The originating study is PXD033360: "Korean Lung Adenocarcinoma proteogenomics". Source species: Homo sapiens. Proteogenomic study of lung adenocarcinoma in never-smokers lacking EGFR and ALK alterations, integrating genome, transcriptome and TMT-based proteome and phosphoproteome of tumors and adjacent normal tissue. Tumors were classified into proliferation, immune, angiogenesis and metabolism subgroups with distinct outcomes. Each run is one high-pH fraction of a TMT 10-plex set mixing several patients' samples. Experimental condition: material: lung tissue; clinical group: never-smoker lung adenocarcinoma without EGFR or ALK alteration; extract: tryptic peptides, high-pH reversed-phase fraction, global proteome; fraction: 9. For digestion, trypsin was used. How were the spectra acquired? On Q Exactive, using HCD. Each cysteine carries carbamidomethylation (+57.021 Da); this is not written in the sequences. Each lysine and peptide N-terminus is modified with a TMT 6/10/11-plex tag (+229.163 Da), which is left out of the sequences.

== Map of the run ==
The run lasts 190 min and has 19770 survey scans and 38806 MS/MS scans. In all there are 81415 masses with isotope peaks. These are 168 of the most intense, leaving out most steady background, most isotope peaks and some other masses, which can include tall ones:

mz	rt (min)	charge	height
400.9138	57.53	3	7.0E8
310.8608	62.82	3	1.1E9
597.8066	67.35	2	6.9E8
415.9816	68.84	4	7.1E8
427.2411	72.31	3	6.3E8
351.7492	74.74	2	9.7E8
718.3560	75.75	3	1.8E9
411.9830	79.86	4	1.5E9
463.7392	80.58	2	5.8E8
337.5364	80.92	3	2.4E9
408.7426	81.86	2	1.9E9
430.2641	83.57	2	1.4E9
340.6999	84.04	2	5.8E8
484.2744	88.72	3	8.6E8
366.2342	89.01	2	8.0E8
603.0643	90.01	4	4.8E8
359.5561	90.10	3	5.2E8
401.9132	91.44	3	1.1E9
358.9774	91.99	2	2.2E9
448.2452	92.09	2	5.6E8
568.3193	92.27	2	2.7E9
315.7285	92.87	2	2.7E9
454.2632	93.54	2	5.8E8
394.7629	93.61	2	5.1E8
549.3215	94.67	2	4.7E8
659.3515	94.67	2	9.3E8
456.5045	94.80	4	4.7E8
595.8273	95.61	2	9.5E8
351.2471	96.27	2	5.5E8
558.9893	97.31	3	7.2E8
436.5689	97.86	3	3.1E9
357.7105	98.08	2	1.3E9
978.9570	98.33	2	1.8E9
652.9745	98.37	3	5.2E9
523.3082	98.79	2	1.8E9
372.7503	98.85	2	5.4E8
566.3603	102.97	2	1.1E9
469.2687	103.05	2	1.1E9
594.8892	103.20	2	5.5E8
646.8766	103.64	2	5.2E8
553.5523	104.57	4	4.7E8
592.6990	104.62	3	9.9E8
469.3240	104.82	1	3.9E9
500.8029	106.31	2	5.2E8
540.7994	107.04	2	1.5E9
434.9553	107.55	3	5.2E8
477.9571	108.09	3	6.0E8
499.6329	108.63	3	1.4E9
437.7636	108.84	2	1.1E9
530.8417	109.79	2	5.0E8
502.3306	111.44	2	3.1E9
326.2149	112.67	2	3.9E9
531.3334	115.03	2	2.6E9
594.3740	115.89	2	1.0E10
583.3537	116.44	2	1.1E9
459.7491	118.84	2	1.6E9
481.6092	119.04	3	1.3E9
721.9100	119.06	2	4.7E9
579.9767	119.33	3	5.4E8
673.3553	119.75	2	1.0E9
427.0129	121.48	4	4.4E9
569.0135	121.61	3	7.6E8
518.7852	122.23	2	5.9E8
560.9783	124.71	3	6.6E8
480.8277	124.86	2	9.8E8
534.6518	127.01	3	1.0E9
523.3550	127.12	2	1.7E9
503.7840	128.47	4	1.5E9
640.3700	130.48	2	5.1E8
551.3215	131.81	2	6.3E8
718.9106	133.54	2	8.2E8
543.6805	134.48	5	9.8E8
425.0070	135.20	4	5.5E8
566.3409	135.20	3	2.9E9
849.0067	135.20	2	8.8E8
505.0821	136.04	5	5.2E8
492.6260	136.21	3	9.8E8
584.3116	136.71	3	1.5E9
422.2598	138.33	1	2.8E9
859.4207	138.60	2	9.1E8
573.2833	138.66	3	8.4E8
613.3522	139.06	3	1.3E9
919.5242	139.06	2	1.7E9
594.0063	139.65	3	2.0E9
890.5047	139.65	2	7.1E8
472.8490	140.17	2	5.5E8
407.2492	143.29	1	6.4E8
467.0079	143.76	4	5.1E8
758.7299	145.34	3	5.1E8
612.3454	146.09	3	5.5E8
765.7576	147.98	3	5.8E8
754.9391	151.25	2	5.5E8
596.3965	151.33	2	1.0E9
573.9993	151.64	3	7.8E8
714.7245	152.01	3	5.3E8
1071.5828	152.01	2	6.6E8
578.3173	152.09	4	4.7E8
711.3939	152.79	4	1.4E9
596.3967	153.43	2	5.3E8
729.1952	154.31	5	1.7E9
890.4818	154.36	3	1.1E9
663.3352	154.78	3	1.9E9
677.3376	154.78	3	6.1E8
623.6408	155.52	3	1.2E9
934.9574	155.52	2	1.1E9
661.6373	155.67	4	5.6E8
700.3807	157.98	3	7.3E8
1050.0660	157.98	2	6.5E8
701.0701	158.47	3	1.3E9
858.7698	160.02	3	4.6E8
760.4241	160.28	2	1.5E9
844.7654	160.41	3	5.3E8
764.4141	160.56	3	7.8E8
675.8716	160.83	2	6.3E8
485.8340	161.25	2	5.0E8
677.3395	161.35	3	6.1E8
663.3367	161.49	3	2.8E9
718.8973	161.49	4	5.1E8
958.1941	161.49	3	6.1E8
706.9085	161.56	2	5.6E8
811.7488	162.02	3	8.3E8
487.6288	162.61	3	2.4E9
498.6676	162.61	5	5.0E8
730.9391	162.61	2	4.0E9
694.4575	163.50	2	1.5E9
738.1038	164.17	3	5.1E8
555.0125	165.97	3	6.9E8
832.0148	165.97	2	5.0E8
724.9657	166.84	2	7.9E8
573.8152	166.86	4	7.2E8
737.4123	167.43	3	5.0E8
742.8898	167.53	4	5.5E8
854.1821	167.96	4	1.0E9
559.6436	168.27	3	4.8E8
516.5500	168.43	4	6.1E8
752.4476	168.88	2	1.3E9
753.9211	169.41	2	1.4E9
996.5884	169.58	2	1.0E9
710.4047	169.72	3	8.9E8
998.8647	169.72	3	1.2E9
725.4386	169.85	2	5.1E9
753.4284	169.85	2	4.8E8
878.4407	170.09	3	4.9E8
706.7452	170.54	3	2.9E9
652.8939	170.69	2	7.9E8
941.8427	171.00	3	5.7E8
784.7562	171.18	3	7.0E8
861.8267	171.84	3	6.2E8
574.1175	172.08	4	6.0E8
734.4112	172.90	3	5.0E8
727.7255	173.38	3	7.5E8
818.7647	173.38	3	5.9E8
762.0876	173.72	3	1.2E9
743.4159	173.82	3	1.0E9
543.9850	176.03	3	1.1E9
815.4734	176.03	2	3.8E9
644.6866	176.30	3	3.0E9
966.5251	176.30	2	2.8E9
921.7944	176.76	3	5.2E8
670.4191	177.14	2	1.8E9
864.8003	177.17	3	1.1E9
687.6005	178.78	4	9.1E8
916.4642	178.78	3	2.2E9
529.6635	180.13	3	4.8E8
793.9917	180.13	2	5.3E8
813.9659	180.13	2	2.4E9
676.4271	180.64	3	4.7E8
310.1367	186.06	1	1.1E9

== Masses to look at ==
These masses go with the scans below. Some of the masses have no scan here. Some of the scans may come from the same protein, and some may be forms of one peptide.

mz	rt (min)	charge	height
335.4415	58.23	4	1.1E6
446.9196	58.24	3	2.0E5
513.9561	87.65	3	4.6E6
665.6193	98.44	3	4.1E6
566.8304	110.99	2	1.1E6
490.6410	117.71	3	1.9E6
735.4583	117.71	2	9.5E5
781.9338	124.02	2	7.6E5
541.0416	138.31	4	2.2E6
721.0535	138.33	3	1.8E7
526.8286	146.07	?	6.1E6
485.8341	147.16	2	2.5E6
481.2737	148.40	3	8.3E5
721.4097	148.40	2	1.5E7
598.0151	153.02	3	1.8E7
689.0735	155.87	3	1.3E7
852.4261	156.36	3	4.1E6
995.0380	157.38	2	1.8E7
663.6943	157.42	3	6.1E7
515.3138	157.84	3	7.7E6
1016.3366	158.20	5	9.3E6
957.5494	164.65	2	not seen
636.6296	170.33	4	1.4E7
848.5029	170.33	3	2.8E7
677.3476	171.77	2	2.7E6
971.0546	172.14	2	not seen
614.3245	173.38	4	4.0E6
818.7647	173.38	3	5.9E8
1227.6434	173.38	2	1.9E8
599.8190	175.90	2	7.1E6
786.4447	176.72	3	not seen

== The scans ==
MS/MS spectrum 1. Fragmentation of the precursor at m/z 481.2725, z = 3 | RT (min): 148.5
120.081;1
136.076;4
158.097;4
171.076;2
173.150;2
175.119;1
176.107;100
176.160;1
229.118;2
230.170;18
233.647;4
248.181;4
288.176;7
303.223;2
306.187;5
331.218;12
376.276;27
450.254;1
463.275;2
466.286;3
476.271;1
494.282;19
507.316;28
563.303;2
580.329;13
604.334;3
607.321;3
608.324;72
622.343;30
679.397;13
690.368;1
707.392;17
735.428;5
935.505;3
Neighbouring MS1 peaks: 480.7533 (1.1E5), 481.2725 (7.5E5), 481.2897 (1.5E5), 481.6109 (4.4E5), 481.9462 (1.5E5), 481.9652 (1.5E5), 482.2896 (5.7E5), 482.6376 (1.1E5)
Candidate: TYNVLDMK
Estimated probability: 90%
Runners-up: none
Assignments:
136.076,imm. Y
229.118,int. LD
230.170,tag ion
303.223,a1
331.218,b1
376.276,y1
466.286,a2
476.271,b2-H2O
494.282,b2
507.316,y2
580.329,a3
604.334,y3-H2O
608.324,b3
622.343,y3
679.397,a4
690.368,b4-NH3
707.392,b4
735.428,y4
935.505,b6

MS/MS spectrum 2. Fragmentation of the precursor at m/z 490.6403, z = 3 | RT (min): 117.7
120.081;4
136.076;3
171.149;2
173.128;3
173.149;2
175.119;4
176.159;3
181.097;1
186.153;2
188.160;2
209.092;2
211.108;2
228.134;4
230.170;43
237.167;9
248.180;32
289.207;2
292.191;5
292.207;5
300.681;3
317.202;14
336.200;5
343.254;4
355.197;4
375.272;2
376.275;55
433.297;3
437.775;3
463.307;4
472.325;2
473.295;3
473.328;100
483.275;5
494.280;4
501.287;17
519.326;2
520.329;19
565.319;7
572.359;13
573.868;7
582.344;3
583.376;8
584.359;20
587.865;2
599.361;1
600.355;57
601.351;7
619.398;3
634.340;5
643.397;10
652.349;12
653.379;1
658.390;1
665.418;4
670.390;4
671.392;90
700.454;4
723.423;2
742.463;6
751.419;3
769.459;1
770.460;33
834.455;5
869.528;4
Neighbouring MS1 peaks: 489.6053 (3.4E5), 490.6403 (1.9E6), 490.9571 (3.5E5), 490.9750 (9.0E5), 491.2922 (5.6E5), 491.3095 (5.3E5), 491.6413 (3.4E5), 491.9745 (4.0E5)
Candidate: SPSVAVVQPK
Estimated probability: 99%
Runners-up: none
Assignments:
228.134,int. VQ
230.170,tag ion
237.167,y2(2+)
289.207,a1
317.202,b1
355.197,int. PSVA
376.275,y1
473.295,a3
473.328,y2
483.275,b3-H2O
501.287,b3
572.359,a4
582.344,b4-H2O
583.376,y3-H2O
584.359,y3-NH3
600.355,b4
643.397,a5
653.379,b5-H2O
671.392,b5
700.454,y4
742.463,a6
770.460,b6
869.528,b7

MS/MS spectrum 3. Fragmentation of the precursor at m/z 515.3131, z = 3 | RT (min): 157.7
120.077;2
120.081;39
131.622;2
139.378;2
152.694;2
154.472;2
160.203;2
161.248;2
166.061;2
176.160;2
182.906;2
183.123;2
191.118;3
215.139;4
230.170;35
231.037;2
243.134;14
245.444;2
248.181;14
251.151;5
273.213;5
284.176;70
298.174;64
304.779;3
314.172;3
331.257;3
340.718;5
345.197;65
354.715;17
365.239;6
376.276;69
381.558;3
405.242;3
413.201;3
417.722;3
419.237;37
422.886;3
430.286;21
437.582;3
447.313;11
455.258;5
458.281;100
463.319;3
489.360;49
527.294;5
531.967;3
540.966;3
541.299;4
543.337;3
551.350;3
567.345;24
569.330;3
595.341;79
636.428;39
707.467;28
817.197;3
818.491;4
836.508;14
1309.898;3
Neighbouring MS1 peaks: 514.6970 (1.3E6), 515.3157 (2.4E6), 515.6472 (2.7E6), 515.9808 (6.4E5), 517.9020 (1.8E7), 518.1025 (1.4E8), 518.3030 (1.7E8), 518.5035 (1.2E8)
Candidate: DLHLEAFLK
Estimated probability: 99%
Runners-up: none
Assignments:
120.081,imm. F
215.139,int. LE-CO
230.170,tag ion
243.134,int. LE
251.151,int. LH
298.174,b3(2+)
314.172,int. LEA
345.197,b1
354.715,b4(2+)
376.276,y1
419.237,b5(2+)
430.286,a2
458.281,b2
489.360,y2
567.345,a3
595.341,b3
636.428,y3
707.467,y4
818.491,y5-H2O
836.508,y5

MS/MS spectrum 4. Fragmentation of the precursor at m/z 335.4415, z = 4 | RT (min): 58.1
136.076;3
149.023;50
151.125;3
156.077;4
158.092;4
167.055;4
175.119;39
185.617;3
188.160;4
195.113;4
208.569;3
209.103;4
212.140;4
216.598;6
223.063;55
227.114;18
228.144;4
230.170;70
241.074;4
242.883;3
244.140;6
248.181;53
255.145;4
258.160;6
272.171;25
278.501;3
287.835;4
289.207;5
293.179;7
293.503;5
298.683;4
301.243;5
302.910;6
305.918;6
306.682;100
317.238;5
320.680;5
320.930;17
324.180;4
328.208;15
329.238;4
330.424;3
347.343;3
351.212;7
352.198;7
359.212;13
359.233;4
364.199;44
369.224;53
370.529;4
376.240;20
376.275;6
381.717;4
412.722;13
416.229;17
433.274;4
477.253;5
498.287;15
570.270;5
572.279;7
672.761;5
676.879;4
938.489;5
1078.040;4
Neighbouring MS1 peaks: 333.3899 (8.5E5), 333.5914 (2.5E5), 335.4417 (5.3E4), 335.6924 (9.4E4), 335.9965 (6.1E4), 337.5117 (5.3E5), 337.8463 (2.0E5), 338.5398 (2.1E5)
Candidate: ERPDSRPPR
Estimated probability: 99%
Runners-up: none
Assignments:
158.092,y1-NH3
175.119,y1
195.113,int. PP
230.170,tag ion
244.140,int. SR
255.145,y2-NH3
258.160,b2(2+)
272.171,y2
306.682,b3(2+)
324.180,b6(3+)
351.212,y3-H2O
352.198,y3-NH3
359.212,b1
364.199,b4(2+)
369.224,y3
412.722,y7(2+)
477.253,b6-NH3(2+)
498.287,b2-NH3

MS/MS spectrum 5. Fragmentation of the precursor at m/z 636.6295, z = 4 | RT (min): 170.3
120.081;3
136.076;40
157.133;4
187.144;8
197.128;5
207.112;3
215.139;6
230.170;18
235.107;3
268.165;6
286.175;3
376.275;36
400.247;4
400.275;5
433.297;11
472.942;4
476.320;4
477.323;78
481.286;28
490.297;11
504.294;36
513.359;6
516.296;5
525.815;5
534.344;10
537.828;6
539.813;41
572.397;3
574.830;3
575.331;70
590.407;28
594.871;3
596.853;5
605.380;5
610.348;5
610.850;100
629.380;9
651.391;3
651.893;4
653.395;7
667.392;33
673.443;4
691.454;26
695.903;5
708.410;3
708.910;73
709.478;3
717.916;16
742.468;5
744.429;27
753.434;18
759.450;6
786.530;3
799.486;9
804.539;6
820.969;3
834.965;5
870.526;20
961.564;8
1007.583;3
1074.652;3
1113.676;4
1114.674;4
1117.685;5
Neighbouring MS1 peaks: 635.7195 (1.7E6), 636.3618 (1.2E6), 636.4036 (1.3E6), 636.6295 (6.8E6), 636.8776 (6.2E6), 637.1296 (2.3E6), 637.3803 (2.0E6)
Candidate: ASAGLLGAHAAAITAYALTLTK
Estimated probability: 99%
Runners-up: none
Assignments:
136.076,imm. Y
187.144,int. IT-CO
197.128,int. IT-H2O
207.112,int. AY-CO
215.139,int. IT
230.170,tag ion
235.107,int. AY
268.165,int. AIT-H2O
286.175,int. AIT
376.275,y1
477.323,y2
504.294,b9(2+)
516.296,b4
539.813,b10(2+)
572.397,y3-H2O
575.331,b11(2+)
590.407,y3
610.850,b12(2+)
629.380,b5
653.395,y10-H2O(2+)
667.392,b13(2+)
673.443,y4-H2O
691.454,y4
708.910,b14-H2O(2+)
717.916,b14(2+)
742.468,b6
744.429,b15-H2O(2+)
753.434,b15(2+)
786.530,y5-H2O
799.486,b7
804.539,y5
834.965,b16(2+)
870.526,b8
1007.583,b9
Probable second peptide in the scan: RSFLLDLLNATGK, 3+, precursor 636.06. Ions: y2 433.297, y3 534.344, y4 605.380, b6 961.564, b7 1074.652

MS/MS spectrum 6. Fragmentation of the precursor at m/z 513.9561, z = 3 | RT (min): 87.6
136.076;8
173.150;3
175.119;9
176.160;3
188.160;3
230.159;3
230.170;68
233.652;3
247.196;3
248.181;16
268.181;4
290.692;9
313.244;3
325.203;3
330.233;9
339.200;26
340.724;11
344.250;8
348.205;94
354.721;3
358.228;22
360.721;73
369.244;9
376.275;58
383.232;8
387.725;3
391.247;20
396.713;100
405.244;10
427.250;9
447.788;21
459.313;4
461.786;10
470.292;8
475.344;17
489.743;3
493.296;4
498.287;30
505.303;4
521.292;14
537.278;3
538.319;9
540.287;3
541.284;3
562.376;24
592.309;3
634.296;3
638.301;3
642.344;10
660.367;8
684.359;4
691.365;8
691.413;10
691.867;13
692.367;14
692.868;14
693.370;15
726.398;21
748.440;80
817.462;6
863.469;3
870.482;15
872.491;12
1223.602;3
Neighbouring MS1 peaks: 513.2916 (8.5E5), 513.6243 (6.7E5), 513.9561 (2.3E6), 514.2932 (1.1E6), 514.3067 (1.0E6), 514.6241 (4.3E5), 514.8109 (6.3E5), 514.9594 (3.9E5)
Candidate: QYRN[Deamidated]GESVK
Estimated probability: 99%
Runners-up: none
Assignments:
136.076,imm. Y
230.170,tag ion
330.233,a1
339.200,b3(2+)
358.228,b1
376.275,y1
396.713,b4(2+)
475.344,y2
489.743,b6(2+)
493.296,a2
521.292,b2
562.376,y3
660.367,b3-NH3
691.413,y4
748.440,y5
863.469,y6

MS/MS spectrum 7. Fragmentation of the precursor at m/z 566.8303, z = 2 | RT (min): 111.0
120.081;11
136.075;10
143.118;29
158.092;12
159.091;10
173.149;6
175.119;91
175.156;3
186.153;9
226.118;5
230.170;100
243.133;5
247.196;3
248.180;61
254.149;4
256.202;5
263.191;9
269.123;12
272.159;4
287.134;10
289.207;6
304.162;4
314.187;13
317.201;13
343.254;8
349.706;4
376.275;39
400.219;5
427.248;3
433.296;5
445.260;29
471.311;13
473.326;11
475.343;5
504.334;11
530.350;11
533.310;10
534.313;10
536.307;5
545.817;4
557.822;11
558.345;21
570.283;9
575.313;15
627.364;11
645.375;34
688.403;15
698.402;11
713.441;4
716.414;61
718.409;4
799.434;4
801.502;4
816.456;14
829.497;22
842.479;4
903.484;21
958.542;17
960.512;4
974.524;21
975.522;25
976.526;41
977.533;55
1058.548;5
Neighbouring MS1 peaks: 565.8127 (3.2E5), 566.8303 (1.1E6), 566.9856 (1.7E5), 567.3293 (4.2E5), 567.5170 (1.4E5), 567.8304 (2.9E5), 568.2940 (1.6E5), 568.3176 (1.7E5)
Candidate: SQLSALER
Estimated probability: 99%
Runners-up: none
Assignments:
158.092,y1-NH3
175.119,y1
230.170,tag ion
243.133,int. LE
254.149,int. LSA-H2O
272.159,int. LSA
287.134,y2-NH3
289.207,a1
304.162,y2
317.201,b1
400.219,y3-NH3
427.248,b2-H2O
445.260,b2
530.350,a3
557.822,precursor-H2O(2+)
558.345,b3
575.313,y5
627.364,b4-H2O
645.375,b4
688.403,y6
698.402,b5-H2O
716.414,b5
799.434,y7-NH3
801.502,a6
816.456,y7
829.497,b6
958.542,b7

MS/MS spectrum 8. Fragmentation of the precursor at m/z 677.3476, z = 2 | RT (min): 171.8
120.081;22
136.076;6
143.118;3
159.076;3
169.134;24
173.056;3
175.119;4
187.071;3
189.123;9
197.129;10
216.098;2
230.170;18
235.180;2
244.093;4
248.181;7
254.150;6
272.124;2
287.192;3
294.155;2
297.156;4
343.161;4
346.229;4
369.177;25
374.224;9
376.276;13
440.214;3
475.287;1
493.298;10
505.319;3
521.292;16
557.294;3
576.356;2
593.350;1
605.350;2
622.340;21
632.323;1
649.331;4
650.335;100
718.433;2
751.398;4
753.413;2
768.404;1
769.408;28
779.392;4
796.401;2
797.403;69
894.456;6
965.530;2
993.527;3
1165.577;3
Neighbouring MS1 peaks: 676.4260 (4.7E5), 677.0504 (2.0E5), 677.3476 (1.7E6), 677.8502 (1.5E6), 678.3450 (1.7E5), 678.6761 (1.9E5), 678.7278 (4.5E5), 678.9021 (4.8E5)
Candidate: GSFEFPVGDAV
Estimated probability: 99%
Runners-up: none
Assignments:
120.081,imm. F
159.076,int. DA-CO
169.134,int. PV-CO
173.056,int. GD
187.071,int. DA
189.123,y2
197.129,int. PV
230.170,tag ion
244.093,int. GDA
254.150,int. PVG
272.124,int. VGD
287.192,b1
343.161,y4-H2O
346.229,a2
369.177,int. PVGD
374.224,b2
440.214,int. PVGDA
493.298,a3
521.292,b3
557.294,y6
622.340,a4
632.323,b4-H2O
650.335,b4
769.408,a5
779.392,b5-H2O
797.403,b5
894.456,b6
965.530,a7
993.527,b7
1165.577,b9

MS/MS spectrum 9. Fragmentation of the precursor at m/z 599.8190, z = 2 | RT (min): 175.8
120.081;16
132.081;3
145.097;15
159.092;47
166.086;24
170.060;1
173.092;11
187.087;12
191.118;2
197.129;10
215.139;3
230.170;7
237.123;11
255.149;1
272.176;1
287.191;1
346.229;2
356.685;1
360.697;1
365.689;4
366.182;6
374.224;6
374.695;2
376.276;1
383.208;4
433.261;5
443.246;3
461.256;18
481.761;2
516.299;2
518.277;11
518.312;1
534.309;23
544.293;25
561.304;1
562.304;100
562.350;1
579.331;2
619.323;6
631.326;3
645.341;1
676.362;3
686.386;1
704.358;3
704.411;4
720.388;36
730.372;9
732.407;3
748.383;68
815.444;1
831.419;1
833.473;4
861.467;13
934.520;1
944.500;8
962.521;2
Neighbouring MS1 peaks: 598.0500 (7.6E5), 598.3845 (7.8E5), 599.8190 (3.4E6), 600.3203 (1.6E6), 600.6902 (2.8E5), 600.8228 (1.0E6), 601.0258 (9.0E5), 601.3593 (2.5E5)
Candidate: GSSTWLTAF
Estimated probability: 99%
Runners-up: none
Assignments:
120.081,imm. F
145.097,int. TA-CO
159.092,imm. W
166.086,y1
173.092,int. TA
197.129,int. LT-H2O
215.139,int. LT
230.170,tag ion
237.123,y2
287.191,b1
346.229,a2
374.224,b2
433.261,a3
443.246,b3-H2O
461.256,b3
534.309,a4
544.293,b4-H2O
562.304,b4
619.323,y5-H2O
720.388,a5
730.372,b5-H2O
748.383,b5
833.473,a6
861.467,b6
934.520,a7
944.500,b7-H2O
962.521,b7

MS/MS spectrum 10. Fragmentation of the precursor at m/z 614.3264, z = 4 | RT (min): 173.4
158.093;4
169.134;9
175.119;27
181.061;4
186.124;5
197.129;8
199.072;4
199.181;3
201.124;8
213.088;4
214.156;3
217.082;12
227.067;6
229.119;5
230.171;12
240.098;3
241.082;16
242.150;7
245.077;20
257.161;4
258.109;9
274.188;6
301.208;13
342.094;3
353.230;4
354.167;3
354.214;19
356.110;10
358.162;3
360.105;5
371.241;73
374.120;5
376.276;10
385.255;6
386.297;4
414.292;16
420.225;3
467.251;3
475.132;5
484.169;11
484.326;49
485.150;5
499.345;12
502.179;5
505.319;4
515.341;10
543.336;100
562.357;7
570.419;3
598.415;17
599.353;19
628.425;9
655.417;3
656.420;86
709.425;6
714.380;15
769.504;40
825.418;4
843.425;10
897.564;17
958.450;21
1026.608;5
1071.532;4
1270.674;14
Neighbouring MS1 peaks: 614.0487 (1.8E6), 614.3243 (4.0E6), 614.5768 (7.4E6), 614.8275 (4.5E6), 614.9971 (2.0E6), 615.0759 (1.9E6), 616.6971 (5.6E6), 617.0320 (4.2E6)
Candidate: ALEILQEEDLIDEDDIPVR
Estimated probability: 99%
Runners-up: none
Assignments:
158.093,y1-NH3
169.134,int. PV-CO
175.119,y1
186.124,y3(2+)
197.129,int. PV
201.124,int. DL-CO
214.156,int. LQ-CO
217.082,int. ED-CO
227.067,int. ED-H2O
229.119,int. DL
230.171,tag ion
240.098,int. QE-H2O
242.150,int. LQ
245.077,int. ED
257.161,y2-NH3
258.109,int. QE
274.188,y2
301.208,b1
342.094,int. DED-H2O
353.230,y3-H2O
354.214,y3-NH3
356.110,int. EED-H2O
358.162,int. EDL
360.105,int. DED
371.241,y3
374.120,int. EED
386.297,a2
414.292,b2
475.132,int. DEDD
484.326,y4
502.179,int. QEED
515.341,a3
543.336,b3
599.353,y5
628.425,a4
656.420,b4
714.380,y6
769.504,b5
825.418,y7-H2O
843.425,y7
897.564,b6
958.450,y8
1026.608,b7
1071.532,y9
1270.674,b9

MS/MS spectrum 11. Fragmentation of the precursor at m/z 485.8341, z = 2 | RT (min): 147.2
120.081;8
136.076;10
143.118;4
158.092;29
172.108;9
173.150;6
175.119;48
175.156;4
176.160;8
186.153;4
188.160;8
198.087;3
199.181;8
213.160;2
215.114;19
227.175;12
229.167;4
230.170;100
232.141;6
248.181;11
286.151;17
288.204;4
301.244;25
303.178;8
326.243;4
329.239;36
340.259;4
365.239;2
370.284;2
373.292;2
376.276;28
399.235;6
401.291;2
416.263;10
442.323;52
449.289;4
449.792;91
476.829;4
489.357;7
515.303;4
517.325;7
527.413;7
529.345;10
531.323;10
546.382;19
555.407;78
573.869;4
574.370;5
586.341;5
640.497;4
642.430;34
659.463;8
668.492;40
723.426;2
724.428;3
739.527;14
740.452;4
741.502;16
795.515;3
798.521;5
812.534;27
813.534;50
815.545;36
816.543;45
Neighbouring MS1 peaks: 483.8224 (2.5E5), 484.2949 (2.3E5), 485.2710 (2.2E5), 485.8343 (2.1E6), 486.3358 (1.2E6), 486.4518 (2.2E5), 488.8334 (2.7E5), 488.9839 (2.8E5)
Candidate: VLLLAGR
Estimated probability: 99%
Runners-up: none
Assignments:
158.092,y1-NH3
175.119,y1
199.181,int. LL-CO
215.114,y2-NH3
227.175,int. LL
230.170,tag ion
232.141,y2
286.151,y3-NH3
301.244,a1
303.178,y3
329.239,b1
340.259,int. LLL
399.235,y4-NH3
416.263,y4
442.323,b2
476.829,precursor-H2O(2+)
527.413,a3
529.345,y5
555.407,b3
640.497,a4
642.430,y6
668.492,b4
739.527,b5

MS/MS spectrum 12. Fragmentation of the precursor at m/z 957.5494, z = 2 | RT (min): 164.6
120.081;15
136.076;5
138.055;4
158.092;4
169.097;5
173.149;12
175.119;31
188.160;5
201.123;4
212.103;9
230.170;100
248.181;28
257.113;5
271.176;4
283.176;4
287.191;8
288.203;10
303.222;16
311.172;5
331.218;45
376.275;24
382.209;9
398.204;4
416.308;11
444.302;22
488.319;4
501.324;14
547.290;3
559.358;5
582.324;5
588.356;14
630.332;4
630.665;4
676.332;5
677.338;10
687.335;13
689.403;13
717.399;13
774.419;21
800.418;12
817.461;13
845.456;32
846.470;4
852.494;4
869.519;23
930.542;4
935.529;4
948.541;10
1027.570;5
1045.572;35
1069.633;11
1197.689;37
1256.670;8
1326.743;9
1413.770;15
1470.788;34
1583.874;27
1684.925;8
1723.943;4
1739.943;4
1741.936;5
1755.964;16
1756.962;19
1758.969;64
Candidate: TLGSEGALSPGGVASLLR
Estimated probability: 99%
Runners-up: none
Assignments:
158.092,y1-NH3
175.119,y1
201.123,int. LS
212.103,int. PGG
230.170,tag ion
271.176,y2-NH3
288.203,y2
303.222,a1
311.172,int. PGGV
331.218,b1
382.209,int. PGGVA
416.308,a2
444.302,b2
488.319,y4
501.324,b3
559.358,y5
588.356,b4
689.403,a5
717.399,b5
774.419,b6
817.461,a7
845.456,b7
852.494,y9-NH3
869.519,y9
948.541,precursor-H2O(2+)
1027.570,b9-H2O
1045.572,b9
1069.633,y11
1197.689,y13
1256.670,b12
1326.743,y14
1413.770,y15
1470.788,y16
1583.874,y17

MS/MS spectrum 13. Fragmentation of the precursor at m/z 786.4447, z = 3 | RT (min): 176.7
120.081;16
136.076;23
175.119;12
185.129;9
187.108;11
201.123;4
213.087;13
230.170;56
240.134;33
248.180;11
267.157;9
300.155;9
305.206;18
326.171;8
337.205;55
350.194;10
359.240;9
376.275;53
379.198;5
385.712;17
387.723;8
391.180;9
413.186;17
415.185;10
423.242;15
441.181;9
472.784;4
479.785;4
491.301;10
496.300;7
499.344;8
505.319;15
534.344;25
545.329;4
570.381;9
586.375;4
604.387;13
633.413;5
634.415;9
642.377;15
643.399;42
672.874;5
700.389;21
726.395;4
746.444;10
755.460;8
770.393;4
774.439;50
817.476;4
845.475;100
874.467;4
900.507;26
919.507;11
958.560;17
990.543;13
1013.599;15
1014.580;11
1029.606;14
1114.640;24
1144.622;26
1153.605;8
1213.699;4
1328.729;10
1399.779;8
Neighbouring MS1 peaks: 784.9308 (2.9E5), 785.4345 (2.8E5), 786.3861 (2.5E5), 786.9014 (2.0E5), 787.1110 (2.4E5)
Candidate: VGLSGMAIADVTLLSGFHALR
Estimated probability: 99%
Runners-up: none
Assignments:
120.081,imm. F
175.119,y1
185.129,int. AI
201.123,int. LS
230.170,tag ion
300.155,int. IAD
359.240,y3
496.300,y4
499.344,b3
586.375,b4
643.399,b5
700.389,y6
746.444,a6
770.393,y7-NH3
774.439,b6
817.476,a7
845.475,b7
900.507,y8
958.560,b8
1013.599,y9
1029.606,b9
1114.640,y10
1144.622,b10
1213.699,y11
1328.729,y12
1399.779,y13

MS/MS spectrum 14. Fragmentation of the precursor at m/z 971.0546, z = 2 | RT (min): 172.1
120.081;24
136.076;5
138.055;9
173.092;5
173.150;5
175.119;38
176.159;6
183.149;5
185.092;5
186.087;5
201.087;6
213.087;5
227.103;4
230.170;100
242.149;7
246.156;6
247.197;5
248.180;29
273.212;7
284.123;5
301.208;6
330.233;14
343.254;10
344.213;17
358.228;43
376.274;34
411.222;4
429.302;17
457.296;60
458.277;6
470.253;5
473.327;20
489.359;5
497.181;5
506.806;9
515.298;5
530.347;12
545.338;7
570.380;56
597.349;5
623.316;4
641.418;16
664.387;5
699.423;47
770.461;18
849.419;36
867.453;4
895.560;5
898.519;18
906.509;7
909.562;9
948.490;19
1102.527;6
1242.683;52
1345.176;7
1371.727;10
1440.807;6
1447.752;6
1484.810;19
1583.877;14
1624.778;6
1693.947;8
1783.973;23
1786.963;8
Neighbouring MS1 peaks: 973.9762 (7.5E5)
Candidate: QVLEPLMNLEVTVAR
Estimated probability: 99%
Runners-up: none
Assignments:
175.119,y1
227.103,int. EP
230.170,tag ion
246.156,y2
330.233,a1
358.228,b1
429.302,a2
457.296,b2
545.338,y5
570.380,b3
699.423,b4
909.562,b6
1242.683,y11
1371.727,y12
1484.810,y13
1583.877,y14

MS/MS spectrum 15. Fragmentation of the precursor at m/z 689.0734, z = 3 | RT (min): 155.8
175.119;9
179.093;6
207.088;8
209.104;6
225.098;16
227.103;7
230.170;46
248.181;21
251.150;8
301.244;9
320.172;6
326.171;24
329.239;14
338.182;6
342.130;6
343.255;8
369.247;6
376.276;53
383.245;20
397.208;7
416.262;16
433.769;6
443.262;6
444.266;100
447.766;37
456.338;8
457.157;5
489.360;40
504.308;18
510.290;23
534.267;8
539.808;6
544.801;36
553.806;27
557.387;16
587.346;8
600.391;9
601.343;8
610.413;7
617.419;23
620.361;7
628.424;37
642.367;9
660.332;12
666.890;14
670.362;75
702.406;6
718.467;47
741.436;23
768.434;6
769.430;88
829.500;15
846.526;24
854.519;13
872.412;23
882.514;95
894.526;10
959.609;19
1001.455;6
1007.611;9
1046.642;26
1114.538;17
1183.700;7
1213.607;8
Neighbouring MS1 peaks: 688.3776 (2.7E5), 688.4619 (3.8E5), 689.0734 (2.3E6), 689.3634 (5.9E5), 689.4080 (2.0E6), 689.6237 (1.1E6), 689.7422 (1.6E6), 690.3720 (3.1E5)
Candidate: VDPEVLHSLQTQLK
Estimated probability: 99%
Runners-up: none
Assignments:
207.088,int. HS-H2O
225.098,int. HS
227.103,int. PE
230.170,tag ion
251.150,int. LH
301.244,a1
320.172,int. LHS-H2O
326.171,int. PEV
329.239,b1
338.182,int. LHS
342.130,int. DPE
376.276,y1
444.266,b2
489.360,y2
510.290,b7(2+)
544.801,b8-H2O(2+)
553.806,b8(2+)
600.391,y3-NH3
601.343,b9-H2O(2+)
617.419,y3
642.367,a4
670.362,b4
718.467,y4
741.436,a5
769.430,b5
829.500,y5-NH3
846.526,y5
854.519,a6
882.514,b6
959.609,y6
1046.642,y7
1183.700,y8

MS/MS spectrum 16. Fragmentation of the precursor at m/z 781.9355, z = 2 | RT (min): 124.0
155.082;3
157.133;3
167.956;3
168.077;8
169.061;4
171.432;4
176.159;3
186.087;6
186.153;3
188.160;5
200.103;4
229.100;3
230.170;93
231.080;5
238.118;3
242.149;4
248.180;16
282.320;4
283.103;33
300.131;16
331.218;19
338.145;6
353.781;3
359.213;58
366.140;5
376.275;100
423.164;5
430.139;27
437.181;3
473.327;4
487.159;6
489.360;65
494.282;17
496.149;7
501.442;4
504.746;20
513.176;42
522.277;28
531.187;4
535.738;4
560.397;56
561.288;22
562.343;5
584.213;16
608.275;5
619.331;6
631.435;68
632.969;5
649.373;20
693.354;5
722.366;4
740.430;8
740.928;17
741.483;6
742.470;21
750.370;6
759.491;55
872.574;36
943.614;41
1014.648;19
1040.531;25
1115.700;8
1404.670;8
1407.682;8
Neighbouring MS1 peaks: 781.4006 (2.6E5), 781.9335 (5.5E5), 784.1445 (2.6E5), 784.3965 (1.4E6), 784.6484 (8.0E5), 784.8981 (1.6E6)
Candidate: no reliable match
Seems to contain ions of: EYPMYSGEK, 2+, precursor 781.40. Ions: y1 376.275, b2 522.277, y3 562.343, b3 619.331, y4 649.373, b4 750.370, y7 1040.531

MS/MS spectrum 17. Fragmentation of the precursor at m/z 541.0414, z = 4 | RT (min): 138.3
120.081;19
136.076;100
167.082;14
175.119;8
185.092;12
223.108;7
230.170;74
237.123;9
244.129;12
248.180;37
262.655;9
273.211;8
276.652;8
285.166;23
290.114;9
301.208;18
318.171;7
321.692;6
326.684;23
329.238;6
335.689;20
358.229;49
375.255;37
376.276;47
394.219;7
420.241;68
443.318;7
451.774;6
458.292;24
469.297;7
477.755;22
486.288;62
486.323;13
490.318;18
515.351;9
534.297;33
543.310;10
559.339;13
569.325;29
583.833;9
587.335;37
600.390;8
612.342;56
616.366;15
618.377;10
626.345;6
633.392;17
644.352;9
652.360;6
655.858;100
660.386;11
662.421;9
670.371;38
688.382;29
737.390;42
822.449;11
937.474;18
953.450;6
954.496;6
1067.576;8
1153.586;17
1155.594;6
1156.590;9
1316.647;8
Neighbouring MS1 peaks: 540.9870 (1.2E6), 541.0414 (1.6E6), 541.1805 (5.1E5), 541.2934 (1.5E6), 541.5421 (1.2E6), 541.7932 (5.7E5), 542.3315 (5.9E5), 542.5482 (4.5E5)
Candidate: AGQTTYSGVIDCFRK
Estimated probability: 99%
Runners-up: none
Assignments:
120.081,imm. F
136.076,imm. Y
230.170,tag ion
244.129,int. SGV
273.211,a1
301.208,b1
358.229,b2
376.276,y1
420.241,y4(2+)
458.292,a3
477.755,y5(2+)
486.288,b3
515.351,y2-NH3
534.297,y6(2+)
559.339,a4
569.325,b4-H2O
583.833,y7(2+)
587.335,b4
612.342,y8(2+)
655.858,y9(2+)
660.386,a5
662.421,y3-NH3
670.371,b5-H2O
688.382,b5
737.390,y10(2+)
822.449,y4-NH3
937.474,y5-NH3
954.496,y5
1067.576,y6

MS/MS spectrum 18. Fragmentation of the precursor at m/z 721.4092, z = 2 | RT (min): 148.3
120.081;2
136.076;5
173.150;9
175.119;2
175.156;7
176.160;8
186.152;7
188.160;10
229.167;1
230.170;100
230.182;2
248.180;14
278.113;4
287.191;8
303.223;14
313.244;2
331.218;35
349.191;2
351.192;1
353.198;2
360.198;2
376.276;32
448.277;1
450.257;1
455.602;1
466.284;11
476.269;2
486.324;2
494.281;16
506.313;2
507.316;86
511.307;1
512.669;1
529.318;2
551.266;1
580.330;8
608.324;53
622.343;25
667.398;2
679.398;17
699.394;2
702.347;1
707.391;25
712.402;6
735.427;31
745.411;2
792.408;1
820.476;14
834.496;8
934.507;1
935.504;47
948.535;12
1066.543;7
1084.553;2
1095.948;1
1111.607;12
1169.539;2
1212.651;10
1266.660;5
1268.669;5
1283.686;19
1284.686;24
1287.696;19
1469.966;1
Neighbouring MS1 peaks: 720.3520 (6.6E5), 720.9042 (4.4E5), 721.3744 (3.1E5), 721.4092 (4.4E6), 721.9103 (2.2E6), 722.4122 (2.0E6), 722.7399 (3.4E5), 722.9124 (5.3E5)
The same neutral mass as scan 1, at another charge and at about the same time. The peaks in common include scan 1's b2, b3, b4, b6, y1, y2, y3 and y4.
Candidate: TYNVLDMK
Estimated probability: 99%
Runners-up: none
Assignments:
136.076,imm. Y
230.170,tag ion
278.113,int. YN
303.223,a1
331.218,b1
376.276,y1
466.284,a2
476.269,b2-H2O
494.281,b2
507.316,y2
580.330,a3
608.324,b3
622.343,y3
679.398,a4
707.391,b4
712.402,precursor-H2O(2+)
735.427,y4
820.476,b5
834.496,y5
935.504,b6
948.535,y6
1066.543,b7
1111.607,y7

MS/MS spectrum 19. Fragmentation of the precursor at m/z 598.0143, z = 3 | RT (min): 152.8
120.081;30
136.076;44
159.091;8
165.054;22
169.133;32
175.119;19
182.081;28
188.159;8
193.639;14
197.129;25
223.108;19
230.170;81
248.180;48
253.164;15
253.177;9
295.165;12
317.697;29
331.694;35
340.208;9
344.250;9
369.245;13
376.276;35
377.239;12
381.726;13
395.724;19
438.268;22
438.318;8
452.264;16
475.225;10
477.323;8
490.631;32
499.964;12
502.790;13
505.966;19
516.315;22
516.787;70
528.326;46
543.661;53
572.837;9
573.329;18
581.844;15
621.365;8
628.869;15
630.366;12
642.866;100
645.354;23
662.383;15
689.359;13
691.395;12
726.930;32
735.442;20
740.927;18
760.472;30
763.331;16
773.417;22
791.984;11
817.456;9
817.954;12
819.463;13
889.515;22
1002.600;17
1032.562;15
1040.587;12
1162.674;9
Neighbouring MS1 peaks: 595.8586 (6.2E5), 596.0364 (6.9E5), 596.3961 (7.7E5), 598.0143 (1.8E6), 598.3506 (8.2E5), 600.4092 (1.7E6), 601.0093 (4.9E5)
Candidate: RFEQLELRPVLY
Estimated probability: 99%
Runners-up: none
Assignments:
120.081,imm. F
136.076,imm. Y
169.133,int. PV-CO
182.081,y1
193.639,b1(2+)
197.129,int. PV
230.170,tag ion
295.165,y2
331.694,b3(2+)
395.724,b4(2+)
452.264,b5(2+)
516.315,b2-NH3
516.787,b6(2+)
573.329,b7(2+)
642.866,b8-NH3(2+)
645.354,b3-NH3
662.383,b3
691.395,b9-NH3(2+)
740.927,b10-NH3(2+)
760.472,y6
773.417,b4-NH3
889.515,y7
1002.600,y8
1032.562,b6

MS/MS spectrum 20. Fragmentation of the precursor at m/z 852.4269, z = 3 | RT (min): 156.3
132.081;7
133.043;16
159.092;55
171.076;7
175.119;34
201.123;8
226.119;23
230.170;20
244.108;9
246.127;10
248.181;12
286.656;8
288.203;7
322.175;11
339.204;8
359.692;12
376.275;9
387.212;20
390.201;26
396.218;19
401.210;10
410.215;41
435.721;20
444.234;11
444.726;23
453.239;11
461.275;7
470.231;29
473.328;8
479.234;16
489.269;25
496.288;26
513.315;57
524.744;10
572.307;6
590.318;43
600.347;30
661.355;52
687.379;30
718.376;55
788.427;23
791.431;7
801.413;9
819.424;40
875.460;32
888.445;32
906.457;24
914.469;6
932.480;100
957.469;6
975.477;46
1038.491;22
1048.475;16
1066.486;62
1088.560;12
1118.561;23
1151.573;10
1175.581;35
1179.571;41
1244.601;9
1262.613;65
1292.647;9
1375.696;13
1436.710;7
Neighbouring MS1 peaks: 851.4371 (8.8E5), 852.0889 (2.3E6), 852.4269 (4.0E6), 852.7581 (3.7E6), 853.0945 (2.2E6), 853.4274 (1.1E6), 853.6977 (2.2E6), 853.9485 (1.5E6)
Candidate: CVTAGTSCLISGWGSTSSPQLR picked at isotope +1
Estimated probability: 99%
Runners-up: none
Assignments:
133.043,imm. C(cam)
159.092,imm. W
175.119,y1
201.123,int. VT
226.119,int. PQ
230.170,tag ion
244.108,int. GW
288.203,y2
339.204,int. PQL
390.201,b1
461.275,a2
489.269,b2
496.288,y4-NH3
513.315,y4
572.307,b3-H2O
590.318,b3
600.347,y5
661.355,b4
687.379,y6
718.376,b5
788.427,y7
791.431,a6
801.413,b6-H2O
819.424,b6
875.460,y8
888.445,b7-H2O
906.457,b7
914.469,y9-H2O
932.480,y9
1038.491,a8
1048.475,b8-H2O
1066.486,b8
1118.561,y10
1151.573,a9
1175.581,y11
1179.571,b9
1244.601,y12-H2O
1262.613,y12
1292.647,b10
1375.696,y13
1436.710,b12

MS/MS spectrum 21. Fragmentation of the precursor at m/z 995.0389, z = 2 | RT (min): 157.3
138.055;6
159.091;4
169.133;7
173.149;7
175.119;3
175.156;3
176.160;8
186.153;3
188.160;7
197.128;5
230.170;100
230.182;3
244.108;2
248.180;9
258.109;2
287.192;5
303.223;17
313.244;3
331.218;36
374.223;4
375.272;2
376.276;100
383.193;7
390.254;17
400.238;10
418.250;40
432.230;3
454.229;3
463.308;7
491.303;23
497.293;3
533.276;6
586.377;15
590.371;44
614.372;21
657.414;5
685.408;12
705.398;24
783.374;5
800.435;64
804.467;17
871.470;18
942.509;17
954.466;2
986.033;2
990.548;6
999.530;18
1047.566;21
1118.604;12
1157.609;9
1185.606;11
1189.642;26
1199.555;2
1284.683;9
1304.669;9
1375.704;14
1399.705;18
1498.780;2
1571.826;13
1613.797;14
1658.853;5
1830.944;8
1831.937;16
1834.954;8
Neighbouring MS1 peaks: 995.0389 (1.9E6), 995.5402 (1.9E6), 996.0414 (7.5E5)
Candidate: TSPVADAAGWVDVDK
Estimated probability: 99%
Runners-up: none
Assignments:
159.091,imm. W
169.133,int. PV-CO
197.128,int. PV
230.170,tag ion
244.108,int. GW
258.109,int. ADA
303.223,a1
331.218,b1
376.276,y1
383.193,int. PVAD
390.254,a2
400.238,b2-H2O
418.250,b2
454.229,int. PVADA
491.303,y2
497.293,b3-H2O
586.377,a4
590.371,y3
614.372,b4
657.414,a5
685.408,b5
705.398,y4
800.435,b6
804.467,y5
871.470,b7
942.509,b8
986.033,precursor-H2O(2+)
990.548,y6
999.530,b9
1047.566,y7
1118.604,y8
1157.609,a10
1185.606,b10
1189.642,y9
1284.683,b11
1304.669,y10
1375.704,y11
1399.705,b12
1498.780,b13
1571.826,y13
1613.797,b14
1658.853,y14

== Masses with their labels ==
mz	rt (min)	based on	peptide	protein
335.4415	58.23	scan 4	ERPDSRPPR	C4B (or a close relative)
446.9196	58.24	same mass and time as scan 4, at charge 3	ERPDSRPPR	C4B (or a close relative)
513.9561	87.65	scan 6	QYRN[Deamidated]GESVK	C4B (or a close relative)
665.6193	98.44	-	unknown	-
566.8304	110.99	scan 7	SQLSALER	ANGPTL4
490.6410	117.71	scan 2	SPSVAVVQPK	SLC25A12
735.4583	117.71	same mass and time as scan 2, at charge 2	SPSVAVVQPK	SLC25A12
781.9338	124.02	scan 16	unknown	-
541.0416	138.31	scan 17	AGQTTYSGVIDCFRK	SLC25A12 (or a close relative)
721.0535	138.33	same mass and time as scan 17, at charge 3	AGQTTYSGVIDCFRK	SLC25A12 (or a close relative)
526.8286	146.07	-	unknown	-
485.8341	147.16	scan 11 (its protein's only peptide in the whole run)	VLLLAGR	CENPB (rests on one peptide)
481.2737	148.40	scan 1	TYNVLDMK	C4B (or a close relative)
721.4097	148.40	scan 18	TYNVLDMK	C4B (or a close relative)
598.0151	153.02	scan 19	RFEQLELRPVLY	C4B (or a close relative)
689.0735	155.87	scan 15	VDPEVLHSLQTQLK	ANGPTL4
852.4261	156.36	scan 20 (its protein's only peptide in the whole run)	CVTAGTSCLISGWGSTSSPQLR picked at isotope +1	KLK11 (rests on one peptide)
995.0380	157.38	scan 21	TSPVADAAGWVDVDK	SQOR
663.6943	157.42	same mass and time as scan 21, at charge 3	TSPVADAAGWVDVDK	SQOR
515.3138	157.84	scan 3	DLHLEAFLK	ARHGEF37
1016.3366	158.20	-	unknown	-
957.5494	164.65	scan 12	TLGSEGALSPGGVASLLR	C4B (or a close relative)
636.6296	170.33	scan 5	ASAGLLGAHAAAITAYALTLTK	C4B (or a close relative)
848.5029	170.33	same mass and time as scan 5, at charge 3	ASAGLLGAHAAAITAYALTLTK	C4B (or a close relative)
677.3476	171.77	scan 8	GSFEFPVGDAV	C4B (or a close relative)
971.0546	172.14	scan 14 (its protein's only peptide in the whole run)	QVLEPLMNLEVTVAR	GFM2 (rests on one peptide)
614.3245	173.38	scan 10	ALEILQEEDLIDEDDIPVR	C4B (or a close relative)
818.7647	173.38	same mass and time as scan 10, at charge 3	ALEILQEEDLIDEDDIPVR	C4B (or a close relative)
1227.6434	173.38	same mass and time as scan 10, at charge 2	ALEILQEEDLIDEDDIPVR	C4B (or a close relative)
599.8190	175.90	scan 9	GSSTWLTAF	C4B
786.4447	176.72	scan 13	VGLSGMAIADVTLLSGFHALR	C4B (or a close relative)

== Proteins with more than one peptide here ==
- Scans 1, 4, 5, 6, 8, 9, 10, 12, 13, 18 and 19: 10 peptides of Complement C4-B (C4B, P0C0L5). These scans cover residues 476-484, 580-588, 757-775, 845-856, 917-927, 988-1005, 1073-1081, 1183-1204, 1383-1390 and 1478-1498 of its 1744 residues. 9 of the peptides could also come from a close relative.
- Scans 2 and 17: 2 peptides of Electrogenic aspartate/glutamate antiporter SLC25A12, mitochondrial (SLC25A12, O75746). These scans cover residues 552-566 and 662-671 of its 678 residues. 1 of the peptides could also come from a close relative.
- Scans 7 and 15: 2 peptides of Angiopoietin-related protein 4 (ANGPTL4, Q9BY76). These scans cover residues 64-71 and 97-110 of its 406 residues.